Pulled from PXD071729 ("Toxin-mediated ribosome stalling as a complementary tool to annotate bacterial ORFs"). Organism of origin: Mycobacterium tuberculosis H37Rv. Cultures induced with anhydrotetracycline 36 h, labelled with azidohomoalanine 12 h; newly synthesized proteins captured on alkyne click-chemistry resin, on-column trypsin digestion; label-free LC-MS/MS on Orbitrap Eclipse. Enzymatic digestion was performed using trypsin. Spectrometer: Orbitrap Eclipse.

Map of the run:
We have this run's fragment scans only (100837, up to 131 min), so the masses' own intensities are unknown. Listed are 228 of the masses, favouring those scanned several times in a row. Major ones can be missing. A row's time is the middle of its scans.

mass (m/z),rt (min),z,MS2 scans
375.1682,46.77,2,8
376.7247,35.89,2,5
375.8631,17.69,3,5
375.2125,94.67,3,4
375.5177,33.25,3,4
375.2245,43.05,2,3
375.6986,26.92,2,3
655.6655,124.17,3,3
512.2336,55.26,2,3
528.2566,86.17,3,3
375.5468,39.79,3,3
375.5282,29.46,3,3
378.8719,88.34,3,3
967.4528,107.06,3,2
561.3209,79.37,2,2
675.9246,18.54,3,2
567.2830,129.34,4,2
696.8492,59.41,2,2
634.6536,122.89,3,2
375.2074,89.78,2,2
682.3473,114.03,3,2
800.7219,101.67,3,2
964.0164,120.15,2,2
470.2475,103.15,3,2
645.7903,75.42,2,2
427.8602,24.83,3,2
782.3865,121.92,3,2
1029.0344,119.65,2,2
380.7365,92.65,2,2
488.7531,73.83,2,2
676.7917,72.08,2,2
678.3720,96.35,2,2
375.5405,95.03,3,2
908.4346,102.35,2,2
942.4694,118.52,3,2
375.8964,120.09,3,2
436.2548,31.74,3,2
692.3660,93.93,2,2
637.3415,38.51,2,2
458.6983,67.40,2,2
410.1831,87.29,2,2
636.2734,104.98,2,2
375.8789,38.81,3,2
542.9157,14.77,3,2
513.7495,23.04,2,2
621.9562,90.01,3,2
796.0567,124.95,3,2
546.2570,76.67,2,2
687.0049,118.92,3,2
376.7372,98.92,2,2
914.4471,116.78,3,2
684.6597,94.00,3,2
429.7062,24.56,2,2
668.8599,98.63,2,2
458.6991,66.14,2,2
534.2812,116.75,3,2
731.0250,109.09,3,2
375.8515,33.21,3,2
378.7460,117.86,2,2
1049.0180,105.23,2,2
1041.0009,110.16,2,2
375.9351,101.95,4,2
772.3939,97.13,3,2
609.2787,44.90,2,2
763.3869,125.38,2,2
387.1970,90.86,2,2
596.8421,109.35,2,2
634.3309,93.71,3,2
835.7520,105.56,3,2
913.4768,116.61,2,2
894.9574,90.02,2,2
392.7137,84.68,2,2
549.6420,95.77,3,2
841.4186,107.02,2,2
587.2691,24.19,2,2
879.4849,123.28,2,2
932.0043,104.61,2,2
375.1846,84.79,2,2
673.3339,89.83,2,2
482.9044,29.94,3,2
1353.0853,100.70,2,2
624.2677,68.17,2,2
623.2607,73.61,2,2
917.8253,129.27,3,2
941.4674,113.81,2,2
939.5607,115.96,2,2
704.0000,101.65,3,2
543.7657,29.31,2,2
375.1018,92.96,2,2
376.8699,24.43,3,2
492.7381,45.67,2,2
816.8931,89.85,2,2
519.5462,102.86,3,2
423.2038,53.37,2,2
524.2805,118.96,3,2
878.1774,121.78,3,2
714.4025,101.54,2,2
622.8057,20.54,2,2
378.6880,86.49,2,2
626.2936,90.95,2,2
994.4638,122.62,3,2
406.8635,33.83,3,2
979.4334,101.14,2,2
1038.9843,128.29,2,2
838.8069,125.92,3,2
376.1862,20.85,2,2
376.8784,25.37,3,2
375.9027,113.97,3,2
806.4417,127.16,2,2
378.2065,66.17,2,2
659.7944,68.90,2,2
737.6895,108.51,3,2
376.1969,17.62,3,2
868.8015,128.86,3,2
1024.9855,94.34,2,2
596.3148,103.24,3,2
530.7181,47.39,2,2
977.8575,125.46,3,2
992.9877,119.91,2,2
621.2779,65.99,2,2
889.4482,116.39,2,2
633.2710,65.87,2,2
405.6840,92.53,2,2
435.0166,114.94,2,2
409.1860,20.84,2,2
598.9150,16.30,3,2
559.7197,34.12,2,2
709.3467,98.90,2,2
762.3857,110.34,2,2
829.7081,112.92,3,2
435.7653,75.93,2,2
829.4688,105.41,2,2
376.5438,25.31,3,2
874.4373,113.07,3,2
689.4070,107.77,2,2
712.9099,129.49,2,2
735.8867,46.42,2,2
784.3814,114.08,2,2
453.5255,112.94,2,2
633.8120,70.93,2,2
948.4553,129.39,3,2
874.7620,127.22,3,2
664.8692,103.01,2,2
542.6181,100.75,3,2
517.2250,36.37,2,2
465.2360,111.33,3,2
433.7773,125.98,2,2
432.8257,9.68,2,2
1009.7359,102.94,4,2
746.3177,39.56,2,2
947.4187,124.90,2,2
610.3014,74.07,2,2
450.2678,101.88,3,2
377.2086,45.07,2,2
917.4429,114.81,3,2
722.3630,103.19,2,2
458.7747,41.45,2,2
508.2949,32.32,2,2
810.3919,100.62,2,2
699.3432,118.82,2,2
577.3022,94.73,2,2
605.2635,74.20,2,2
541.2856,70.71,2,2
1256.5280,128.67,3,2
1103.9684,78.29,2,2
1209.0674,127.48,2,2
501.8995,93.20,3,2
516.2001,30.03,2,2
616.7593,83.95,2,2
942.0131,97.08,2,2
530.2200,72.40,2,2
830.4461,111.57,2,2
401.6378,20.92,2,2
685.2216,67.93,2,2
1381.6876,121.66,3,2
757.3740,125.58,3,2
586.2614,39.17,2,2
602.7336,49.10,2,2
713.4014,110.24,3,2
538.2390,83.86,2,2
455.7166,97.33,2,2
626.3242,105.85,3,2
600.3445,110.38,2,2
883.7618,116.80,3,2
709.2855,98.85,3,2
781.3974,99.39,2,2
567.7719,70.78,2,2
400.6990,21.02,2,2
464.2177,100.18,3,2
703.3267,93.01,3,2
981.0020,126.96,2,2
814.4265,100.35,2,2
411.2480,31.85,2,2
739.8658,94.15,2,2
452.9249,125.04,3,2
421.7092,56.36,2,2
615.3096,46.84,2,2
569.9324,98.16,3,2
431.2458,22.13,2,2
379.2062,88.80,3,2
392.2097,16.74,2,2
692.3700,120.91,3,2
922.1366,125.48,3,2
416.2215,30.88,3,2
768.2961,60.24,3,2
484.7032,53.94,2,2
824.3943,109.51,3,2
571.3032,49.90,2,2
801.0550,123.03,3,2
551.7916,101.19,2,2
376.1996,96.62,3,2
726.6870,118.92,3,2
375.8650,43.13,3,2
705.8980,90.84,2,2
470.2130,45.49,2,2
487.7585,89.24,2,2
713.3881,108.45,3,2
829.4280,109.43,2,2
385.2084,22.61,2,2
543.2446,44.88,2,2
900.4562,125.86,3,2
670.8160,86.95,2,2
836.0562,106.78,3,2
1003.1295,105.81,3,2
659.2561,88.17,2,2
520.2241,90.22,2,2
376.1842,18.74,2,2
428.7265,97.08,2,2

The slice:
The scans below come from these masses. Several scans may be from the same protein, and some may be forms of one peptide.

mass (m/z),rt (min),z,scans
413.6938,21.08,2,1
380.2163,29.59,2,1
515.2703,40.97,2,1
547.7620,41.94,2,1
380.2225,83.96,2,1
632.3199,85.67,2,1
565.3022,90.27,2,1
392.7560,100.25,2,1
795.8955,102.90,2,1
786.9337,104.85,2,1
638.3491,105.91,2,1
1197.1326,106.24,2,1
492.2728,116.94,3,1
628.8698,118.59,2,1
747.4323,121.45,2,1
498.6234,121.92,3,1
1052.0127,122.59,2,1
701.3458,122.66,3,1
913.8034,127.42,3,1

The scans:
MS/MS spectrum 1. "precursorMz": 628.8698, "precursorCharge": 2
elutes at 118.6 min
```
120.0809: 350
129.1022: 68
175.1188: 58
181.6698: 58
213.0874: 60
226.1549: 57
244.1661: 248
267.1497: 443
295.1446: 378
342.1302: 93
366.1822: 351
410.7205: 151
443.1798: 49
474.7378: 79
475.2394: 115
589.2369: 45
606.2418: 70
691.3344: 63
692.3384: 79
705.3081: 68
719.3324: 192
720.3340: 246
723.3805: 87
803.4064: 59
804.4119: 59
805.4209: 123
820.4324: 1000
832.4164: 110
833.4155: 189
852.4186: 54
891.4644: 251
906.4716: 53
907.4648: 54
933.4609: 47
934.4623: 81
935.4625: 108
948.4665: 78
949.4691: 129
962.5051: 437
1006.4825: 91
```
Top candidate: KEAVAAAVAASLR
Match confidence: possible
From: Alkyl hydroperoxide reductase Rv2159c (Rv2159c, O06218), if the peptide is right
Peak assignments:
175.12	y1

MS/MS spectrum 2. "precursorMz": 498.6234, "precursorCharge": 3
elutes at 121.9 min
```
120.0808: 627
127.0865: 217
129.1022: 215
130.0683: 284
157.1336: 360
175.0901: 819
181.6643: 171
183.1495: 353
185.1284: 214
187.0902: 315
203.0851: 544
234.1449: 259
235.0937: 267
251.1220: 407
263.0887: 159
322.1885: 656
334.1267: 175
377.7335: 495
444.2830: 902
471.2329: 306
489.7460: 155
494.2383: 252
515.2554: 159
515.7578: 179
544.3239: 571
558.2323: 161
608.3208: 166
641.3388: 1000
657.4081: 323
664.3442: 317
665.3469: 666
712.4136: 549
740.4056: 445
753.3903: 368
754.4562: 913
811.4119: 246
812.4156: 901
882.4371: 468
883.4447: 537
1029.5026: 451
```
Top candidate: RADQLGVPLAQIGR
Match confidence: probable
From: Conserved protein (Rv3850, P96227)
Peak assignments:
544.32	y5
657.41	y6
754.46	y7
377.73	y7^2+
471.23	b4
641.34	b6
740.41	b7
712.41	a7

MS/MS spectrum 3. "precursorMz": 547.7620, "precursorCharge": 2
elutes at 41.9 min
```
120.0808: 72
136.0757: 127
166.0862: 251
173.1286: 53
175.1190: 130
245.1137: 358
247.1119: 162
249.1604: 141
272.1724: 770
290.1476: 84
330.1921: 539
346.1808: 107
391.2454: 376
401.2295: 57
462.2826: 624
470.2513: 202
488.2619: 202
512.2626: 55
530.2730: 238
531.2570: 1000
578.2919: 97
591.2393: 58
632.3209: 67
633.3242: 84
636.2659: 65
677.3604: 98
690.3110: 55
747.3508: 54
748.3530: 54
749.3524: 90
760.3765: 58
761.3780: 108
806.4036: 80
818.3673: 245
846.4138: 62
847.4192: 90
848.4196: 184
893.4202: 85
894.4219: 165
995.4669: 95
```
Top candidate: LYGAVDADDR
Match confidence: probable
From: cAMP/cGMP dual specificity phosphodiesterase Rv0805 (Rv0805, P9WP65)
Peak assignments:
175.12	y1
290.15	y2
591.24	y5
690.31	y6
818.37	y8
249.16	a2
136.08	immonium Y

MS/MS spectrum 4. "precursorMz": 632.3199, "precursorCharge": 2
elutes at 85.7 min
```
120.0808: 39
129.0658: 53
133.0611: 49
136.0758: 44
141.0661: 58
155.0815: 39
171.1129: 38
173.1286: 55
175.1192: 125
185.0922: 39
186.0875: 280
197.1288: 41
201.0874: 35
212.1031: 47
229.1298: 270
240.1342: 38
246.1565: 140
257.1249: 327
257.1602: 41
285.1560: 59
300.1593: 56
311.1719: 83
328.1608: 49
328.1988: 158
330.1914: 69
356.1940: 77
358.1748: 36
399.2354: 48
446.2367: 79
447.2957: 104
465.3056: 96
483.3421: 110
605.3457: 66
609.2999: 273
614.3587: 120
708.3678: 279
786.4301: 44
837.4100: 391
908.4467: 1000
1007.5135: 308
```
Top candidate: AGGAVAEVYAEAR
Match confidence: confident
From: Alkyl hydroperoxide reductase Rv2159c (Rv2159c, O06218)
Peak assignments:
175.12	y1
246.16	y2
446.24	y4
609.30	y5
708.37	y6
837.41	y7
908.45	y8
1007.51	y9
129.07	b2
186.09	b3
257.12	b4
356.19	b5
229.13	y2-17
358.17	y3-17
328.20	a5
171.11	internal AV
201.09	internal AE
285.16	internal GGAV
136.08	immonium Y

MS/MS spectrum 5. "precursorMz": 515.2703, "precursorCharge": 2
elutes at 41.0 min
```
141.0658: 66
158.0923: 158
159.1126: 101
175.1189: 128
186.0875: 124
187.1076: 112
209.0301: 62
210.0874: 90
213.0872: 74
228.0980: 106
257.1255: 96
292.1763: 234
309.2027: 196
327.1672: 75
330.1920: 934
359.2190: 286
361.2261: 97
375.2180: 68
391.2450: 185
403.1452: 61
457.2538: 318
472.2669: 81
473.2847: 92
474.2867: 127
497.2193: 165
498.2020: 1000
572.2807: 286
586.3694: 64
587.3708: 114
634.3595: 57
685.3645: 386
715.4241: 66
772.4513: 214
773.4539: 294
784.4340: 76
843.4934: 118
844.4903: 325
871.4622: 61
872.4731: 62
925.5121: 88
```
Top candidate: ASSVLDGGPAR
Match confidence: confident
From: Fido domain-containing protein (Rv3662c, I6YCP7)
Peak assignments:
175.12	y1
457.25	y5
572.28	y6
685.36	y7
784.43	y8
871.46	y9
158.09	y1-17
141.07	b2-18
228.10	b3-18
327.17	b4-18
872.47	y9 iso1

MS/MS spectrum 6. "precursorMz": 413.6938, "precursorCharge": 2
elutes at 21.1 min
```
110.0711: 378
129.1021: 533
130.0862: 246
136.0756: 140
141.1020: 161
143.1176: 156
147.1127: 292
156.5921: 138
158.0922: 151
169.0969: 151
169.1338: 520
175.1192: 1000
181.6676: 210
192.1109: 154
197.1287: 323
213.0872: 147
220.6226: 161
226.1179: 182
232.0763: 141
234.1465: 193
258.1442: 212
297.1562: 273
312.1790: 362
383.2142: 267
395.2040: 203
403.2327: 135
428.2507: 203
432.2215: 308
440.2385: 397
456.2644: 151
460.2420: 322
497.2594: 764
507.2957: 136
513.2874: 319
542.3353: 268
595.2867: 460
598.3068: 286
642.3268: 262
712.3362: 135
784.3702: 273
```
Top candidate: DDVGGAHR
Match confidence: likely
From: Uncharacterized protein (ERS007657_01978, A0A654U1K1), if the peptide is right
Peak assignments:
175.12	y1
312.18	y2
383.21	y3
440.24	y4
220.62	y4^2+
497.26	y5
158.09	y1-17
110.07	immonium H

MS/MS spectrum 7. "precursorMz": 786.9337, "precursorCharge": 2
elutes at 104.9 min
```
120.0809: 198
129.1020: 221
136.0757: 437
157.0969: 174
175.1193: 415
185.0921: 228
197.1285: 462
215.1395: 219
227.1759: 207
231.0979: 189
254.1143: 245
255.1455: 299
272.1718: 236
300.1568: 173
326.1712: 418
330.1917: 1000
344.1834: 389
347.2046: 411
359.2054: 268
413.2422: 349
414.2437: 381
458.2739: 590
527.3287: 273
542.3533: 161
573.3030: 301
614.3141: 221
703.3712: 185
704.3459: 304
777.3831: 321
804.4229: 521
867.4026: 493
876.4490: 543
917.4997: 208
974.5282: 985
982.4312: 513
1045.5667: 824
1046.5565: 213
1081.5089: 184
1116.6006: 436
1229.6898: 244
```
Top candidate: ITELAAGLTAGLDTAR
Match confidence: confident
From: Adenosylmethionine-8-amino-7-oxononanoate aminotransferase (bioA, P9WQ81)
Peak assignments:
175.12	y1
347.20	y3
703.37	y7
804.42	y8
917.50	y9
974.53	y10
1045.57	y11
1116.60	y12
1229.69	y13
215.14	b2
344.18	b3
197.13	b2-18
326.17	b3-18
231.10	internal TE
Probable co-eluting peptide: KAGEVEYVPSSEVDYMDVSPR, 3+, precursor 786.37. Ions: y2 272.17, y3 359.21, y4 458.27, y5 573.30, b6 614.31, y6 704.35, b7 777.38, y7 867.40, b8 876.45, y8 982.43

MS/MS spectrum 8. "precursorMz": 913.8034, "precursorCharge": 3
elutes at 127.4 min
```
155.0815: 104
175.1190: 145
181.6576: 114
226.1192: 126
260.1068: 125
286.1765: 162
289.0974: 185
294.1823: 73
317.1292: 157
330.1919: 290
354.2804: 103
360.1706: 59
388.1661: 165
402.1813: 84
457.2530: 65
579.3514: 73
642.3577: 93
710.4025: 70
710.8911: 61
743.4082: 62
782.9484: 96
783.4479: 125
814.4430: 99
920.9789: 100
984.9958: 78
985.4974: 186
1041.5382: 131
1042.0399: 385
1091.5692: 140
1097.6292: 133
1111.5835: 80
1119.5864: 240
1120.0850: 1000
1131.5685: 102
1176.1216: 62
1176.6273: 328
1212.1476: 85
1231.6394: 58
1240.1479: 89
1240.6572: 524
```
Top candidate: no peptide assigned

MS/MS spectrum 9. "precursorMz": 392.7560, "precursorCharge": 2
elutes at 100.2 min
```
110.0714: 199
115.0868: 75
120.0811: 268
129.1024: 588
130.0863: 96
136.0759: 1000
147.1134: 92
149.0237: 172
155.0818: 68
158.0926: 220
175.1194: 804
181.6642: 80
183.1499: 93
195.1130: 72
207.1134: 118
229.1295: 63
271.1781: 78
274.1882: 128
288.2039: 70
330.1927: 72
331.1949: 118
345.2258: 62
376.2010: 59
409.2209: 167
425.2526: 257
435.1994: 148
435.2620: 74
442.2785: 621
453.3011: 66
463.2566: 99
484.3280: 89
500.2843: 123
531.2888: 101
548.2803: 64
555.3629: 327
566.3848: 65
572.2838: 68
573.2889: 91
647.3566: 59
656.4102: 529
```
Top candidate: KTLPGLR
Match confidence: confident
From: Nicotinate-nucleotide pyrophosphorylase [carboxylating] (nadC, P9WJJ7)
Peak assignments:
175.12	y1
288.20	y2
345.23	y3
442.28	y4
555.36	y5
656.41	y6
158.09	y1-17
271.18	y2-17
425.25	y4-17
Probable co-eluting peptide: YRDLVIENR, 3+, precursor 393.22. Ions: b3 435.20, y4 531.29, b4 548.28, b5 647.36

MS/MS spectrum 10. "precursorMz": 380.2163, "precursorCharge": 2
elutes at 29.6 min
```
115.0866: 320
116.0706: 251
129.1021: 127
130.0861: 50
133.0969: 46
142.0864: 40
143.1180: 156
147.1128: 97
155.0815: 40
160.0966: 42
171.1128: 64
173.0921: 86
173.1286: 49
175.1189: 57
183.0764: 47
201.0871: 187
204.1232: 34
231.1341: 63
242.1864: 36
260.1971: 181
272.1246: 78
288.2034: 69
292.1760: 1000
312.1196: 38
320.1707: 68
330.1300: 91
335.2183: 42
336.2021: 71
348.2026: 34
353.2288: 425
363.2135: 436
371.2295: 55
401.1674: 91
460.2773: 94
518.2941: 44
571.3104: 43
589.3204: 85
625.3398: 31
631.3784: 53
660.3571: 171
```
Top candidate: VAEAELK
Match confidence: confident
From: Conserved protein (Rv3850, P96227)
Peak assignments:
147.11	y1
260.20	y2
460.28	y4
589.32	y5
660.36	y6
171.11	b2
129.10	y1-18
130.09	y1-17
242.19	y2-18
371.23	y3-18
571.31	y5-18
143.12	a2

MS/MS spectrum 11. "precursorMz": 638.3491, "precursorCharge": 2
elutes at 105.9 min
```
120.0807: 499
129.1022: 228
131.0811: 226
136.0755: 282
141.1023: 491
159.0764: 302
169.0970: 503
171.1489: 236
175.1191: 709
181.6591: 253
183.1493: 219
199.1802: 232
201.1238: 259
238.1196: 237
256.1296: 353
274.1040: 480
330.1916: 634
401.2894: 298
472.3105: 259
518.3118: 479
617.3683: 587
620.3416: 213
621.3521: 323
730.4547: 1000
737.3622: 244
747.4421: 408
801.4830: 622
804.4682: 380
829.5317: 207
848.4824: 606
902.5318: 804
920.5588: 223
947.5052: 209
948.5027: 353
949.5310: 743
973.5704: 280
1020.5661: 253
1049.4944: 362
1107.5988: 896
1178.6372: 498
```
Top candidate: PASATTTASLVTR
Match confidence: confident
From: Nicotinate-nucleotide pyrophosphorylase [carboxylating] (nadC, P9WJJ7)
Peak assignments:
175.12	y1
747.44	y7
848.48	y8
949.53	y9
1020.57	y10
1107.60	y11
1178.64	y12
169.10	b2
256.13	b3
238.12	b3-18
141.10	a2

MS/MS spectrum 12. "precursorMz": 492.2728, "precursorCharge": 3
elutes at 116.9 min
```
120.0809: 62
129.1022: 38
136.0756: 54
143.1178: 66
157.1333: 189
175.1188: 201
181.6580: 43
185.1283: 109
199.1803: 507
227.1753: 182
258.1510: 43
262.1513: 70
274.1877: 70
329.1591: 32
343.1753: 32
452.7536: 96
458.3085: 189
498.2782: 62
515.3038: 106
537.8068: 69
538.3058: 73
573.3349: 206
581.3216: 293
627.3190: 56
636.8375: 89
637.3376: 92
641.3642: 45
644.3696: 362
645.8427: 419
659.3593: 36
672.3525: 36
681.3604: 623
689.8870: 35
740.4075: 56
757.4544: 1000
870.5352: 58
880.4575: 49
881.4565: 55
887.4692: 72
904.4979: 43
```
Top candidate: IAESGIFIEPSRR
Match confidence: confident
From: cAMP/cGMP dual specificity phosphodiesterase Rv0805 (Rv0805, P9WP65)
Peak assignments:
175.12	y1
515.30	y4
904.50	y7
452.75	y7^2+
537.81	y9^2+
581.32	y10^2+
645.84	y11^2+
681.36	y12^2+
185.13	b2
498.28	y4-17
627.32	y5-17
740.41	y6-17
887.47	y7-17
636.84	y11-18^2+
672.35	y12-18^2+
157.13	a2
120.08	immonium F
538.31	y9^2+ iso1
637.34	y11-18^2+ iso1

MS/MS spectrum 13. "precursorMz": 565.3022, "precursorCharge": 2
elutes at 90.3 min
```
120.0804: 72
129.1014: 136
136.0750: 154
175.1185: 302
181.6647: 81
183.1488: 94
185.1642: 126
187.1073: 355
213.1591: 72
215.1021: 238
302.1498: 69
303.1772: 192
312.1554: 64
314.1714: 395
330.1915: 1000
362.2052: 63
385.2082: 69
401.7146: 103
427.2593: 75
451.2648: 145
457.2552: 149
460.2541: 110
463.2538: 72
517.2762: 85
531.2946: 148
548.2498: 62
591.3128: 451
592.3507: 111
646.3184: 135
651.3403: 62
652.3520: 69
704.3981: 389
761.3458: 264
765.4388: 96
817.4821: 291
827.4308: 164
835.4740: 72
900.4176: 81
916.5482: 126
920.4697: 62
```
Top candidate: VLDRVEDGAR
Match confidence: confident
From: Nicotinate-nucleotide pyrophosphorylase [carboxylating] (nadC, P9WJJ7)
Peak assignments:
175.12	y1
303.18	y3
646.32	y6
401.71	y7^2+
213.16	b2
827.43	b7
900.42	y8-17
185.16	a2
Probable co-eluting peptide: DVVLLGATGTGK, 2+, precursor 565.83. Ions: b2 215.10, b3 314.17, y4 362.21, b4 427.26, y5 463.25, y7 591.31, y8 704.40, y9 817.48, y10 916.55

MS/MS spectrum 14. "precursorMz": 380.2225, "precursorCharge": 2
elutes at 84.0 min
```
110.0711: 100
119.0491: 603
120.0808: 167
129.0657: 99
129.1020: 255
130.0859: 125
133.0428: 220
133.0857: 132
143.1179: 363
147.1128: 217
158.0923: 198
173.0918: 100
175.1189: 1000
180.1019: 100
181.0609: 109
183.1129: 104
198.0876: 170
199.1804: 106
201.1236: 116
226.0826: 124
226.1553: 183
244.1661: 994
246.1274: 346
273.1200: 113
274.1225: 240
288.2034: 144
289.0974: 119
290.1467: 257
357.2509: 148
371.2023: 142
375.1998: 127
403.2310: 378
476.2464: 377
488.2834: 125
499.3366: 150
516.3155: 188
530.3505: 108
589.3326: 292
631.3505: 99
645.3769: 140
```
Top candidate: GLLTAER
Match confidence: probable
From: Nicotinate-nucleotide pyrophosphorylase [carboxylating] (nadC, P9WJJ7)
Peak assignments:
175.12	y1
375.20	y3
476.25	y4
589.33	y5
158.09	y1-17
143.12	a2

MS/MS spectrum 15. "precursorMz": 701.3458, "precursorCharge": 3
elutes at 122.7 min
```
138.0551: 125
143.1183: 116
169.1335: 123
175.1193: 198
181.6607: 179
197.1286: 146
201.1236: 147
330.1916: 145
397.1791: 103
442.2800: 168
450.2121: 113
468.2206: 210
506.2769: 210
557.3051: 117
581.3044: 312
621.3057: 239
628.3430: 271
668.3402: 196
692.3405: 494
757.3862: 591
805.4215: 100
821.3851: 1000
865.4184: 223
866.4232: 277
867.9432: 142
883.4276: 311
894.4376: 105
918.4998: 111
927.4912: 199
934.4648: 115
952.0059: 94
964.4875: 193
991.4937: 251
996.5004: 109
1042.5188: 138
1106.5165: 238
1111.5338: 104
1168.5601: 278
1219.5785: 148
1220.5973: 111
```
Top candidate: TAHSAISSQLDGIEADLM(+15.99)AR
Match confidence: confident
From: Conserved protein (Rv3850, P96227)
Peak assignments:
175.12	y1
506.28	y4
621.31	y5
692.34	y6
821.39	y7
934.46	y8
991.49	y9
1106.52	y10
397.18	b4
468.22	b5
581.30	b6
668.34	b7
883.43	b9
996.50	b10
1111.53	b11
1168.56	b12
442.28	y4-64
557.31	y5-64
628.34	y6-64
757.39	y7-64
927.49	y9-64
1042.52	y10-64
450.21	b5-18
865.42	b9-18
201.12	internal IS

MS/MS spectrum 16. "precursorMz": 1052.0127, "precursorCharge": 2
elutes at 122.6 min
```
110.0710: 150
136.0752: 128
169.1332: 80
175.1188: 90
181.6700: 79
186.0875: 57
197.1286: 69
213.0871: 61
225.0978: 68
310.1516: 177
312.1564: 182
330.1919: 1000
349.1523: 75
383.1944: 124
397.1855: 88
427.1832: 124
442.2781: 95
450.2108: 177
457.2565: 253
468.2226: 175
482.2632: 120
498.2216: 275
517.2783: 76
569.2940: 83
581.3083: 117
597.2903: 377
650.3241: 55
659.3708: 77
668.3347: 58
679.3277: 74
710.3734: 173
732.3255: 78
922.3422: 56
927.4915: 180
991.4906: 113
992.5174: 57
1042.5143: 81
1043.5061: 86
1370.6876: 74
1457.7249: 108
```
Top candidate: TAHSAISSQLDGIEADLM(+15.99)AR at M+1
Match confidence: probable
From: Conserved protein (Rv3850, P96227)
Peak assignments:
175.12	y1
991.49	y9
310.15	b3
397.19	b4
468.22	b5
581.31	b6
668.33	b7
442.28	y4-64
927.49	y9-64
1370.69	y13-64
1457.72	y14-64
450.21	b5-18
650.32	b7-18
1042.51	precursor-18^2+
110.07	immonium H

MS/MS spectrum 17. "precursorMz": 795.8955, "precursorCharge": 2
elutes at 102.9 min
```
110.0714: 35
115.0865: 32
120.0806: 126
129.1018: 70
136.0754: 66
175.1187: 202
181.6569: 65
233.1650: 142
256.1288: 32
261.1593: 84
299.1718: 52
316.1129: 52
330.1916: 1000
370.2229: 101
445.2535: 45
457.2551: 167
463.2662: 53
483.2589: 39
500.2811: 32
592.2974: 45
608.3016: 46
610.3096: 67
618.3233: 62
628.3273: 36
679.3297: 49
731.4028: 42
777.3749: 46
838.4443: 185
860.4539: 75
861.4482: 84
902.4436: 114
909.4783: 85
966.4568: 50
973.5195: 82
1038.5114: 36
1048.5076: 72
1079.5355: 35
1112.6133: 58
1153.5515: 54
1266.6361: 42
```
Top candidate: FLLDEAPSM(+15.99)APLDR
Match confidence: probable
From: cAMP/cGMP dual specificity phosphodiesterase Rv0805 (Rv0805, P9WP65)
Peak assignments:
175.12	y1
500.28	y4
902.44	y8
261.16	b2
483.26	y4-17
838.44	y8-64
909.48	y9-64
1153.55	y11-64
1266.64	y12-64
233.17	a2
256.13	internal APS
316.11	internal DEA
120.08	immonium F

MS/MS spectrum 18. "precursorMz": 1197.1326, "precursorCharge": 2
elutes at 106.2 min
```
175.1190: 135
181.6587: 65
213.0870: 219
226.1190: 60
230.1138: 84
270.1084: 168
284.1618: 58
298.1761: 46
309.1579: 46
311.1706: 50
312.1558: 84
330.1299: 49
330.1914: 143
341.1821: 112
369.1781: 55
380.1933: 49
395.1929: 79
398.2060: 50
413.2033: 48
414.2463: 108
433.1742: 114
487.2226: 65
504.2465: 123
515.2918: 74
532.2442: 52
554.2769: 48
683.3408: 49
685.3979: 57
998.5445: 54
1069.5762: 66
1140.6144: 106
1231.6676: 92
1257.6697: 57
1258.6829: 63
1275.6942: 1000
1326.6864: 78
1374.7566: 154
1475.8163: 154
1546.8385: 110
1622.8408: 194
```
Top candidate: YGPDVTTLATVPASATTTASLVTR
Match confidence: probable
From: Nicotinate-nucleotide pyrophosphorylase [carboxylating] (nadC, P9WJJ7)
Peak assignments:
175.12	y1
1275.69	y13
1374.76	y14
1475.82	y15
1546.84	y16
433.17	b4
532.24	b5
1257.67	y13-18
1258.68	y13-17
504.25	a5
213.09	internal PD
270.11	internal GPD
298.18	internal TVP
312.16	internal PDV
369.18	internal GPDV
413.20	internal PDVT
Probable co-eluting peptide: AASVGSLSVPQAWAAANQAVTPAAR, 2+, precursor 1197.63. Ions: b3 230.11, y4 414.25, y5 515.29, y7 685.40, y10 998.54, y11 1069.58, y12 1140.61, y16 1622.84

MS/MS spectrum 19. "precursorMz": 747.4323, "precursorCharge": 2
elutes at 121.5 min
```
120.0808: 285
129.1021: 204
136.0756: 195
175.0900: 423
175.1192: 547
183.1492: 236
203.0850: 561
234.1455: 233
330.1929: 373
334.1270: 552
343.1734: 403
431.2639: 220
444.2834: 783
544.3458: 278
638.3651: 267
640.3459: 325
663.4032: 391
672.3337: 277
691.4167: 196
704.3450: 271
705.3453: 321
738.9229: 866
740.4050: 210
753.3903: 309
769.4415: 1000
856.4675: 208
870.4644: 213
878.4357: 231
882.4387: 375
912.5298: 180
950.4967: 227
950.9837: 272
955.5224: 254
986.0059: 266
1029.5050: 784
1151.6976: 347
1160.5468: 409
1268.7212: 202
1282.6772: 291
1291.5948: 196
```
Top candidate: RADQLGVPLAQIGR
Match confidence: possible
From: Conserved protein (Rv3850, P96227), if the peptide is right
Peak assignments:
175.12	y1
1151.70	y11
343.17	b3
740.41	b7
738.92	precursor-17^2+
Probable co-eluting peptide: MAMMFEDGHPLSK, 2+, precursor 747.33. Ions: b2 203.09, y2 234.15, b3 334.13, y4 444.28, y6 638.37, y7 753.39, y9 1029.51, y10 1160.55

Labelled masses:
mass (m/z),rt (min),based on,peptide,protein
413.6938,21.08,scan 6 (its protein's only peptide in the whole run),DDVGGAHR (uncertain),"Uncharacterized protein (A0A654U1K1), if the peptide is right (rests on one peptide)"
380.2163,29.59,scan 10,VAEAELK,Conserved protein (P96227)
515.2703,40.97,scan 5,ASSVLDGGPAR,Fido domain-containing protein (I6YCP7)
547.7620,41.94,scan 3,LYGAVDADDR,Rv0805
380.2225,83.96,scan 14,GLLTAER,nadC
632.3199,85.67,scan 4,AGGAVAEVYAEAR,Rv2159c
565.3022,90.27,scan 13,VLDRVEDGAR,nadC
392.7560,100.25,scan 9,KTLPGLR,nadC
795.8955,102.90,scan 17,FLLDEAPSM(+15.99)APLDR,Rv0805
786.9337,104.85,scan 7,ITELAAGLTAGLDTAR,bioA
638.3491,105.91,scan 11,PASATTTASLVTR,nadC
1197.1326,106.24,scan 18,YGPDVTTLATVPASATTTASLVTR,nadC
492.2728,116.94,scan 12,IAESGIFIEPSRR,Rv0805
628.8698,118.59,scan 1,KEAVAAAVAASLR (uncertain),"Rv2159c, if the peptide is right"
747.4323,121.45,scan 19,RADQLGVPLAQIGR (uncertain),"Conserved protein (P96227), if the peptide is right"
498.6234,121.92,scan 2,RADQLGVPLAQIGR,Conserved protein (P96227)
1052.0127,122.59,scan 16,TAHSAISSQLDGIEADLM(+15.99)AR at M+1,Conserved protein (P96227)
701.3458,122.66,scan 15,TAHSAISSQLDGIEADLM(+15.99)AR,Conserved protein (P96227)
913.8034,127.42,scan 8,unassigned,-

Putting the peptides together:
- Scans 2, 10, 15 and 16: 3 peptides of Conserved protein (Rv3850, P96227). These scans cover residues 67-73, 119-132 and 195-214 of its 218 residues. Scan 19 may belong here too.
- Scans 3, 12 and 17: 3 peptides of cAMP/cGMP dual specificity phosphodiesterase Rv0805 (Rv0805, P9WP65). These scans cover residues 31-40, 107-120 and 285-297 of its 318 residues.
- Scans 9, 11, 13, 14 and 18: 5 peptides of Nicotinate-nucleotide pyrophosphorylase [carboxylating] (nadC, P9WJJ7). These scans cover residues 25-48, 74-83, 99-105 and 140-146 of its 285 residues.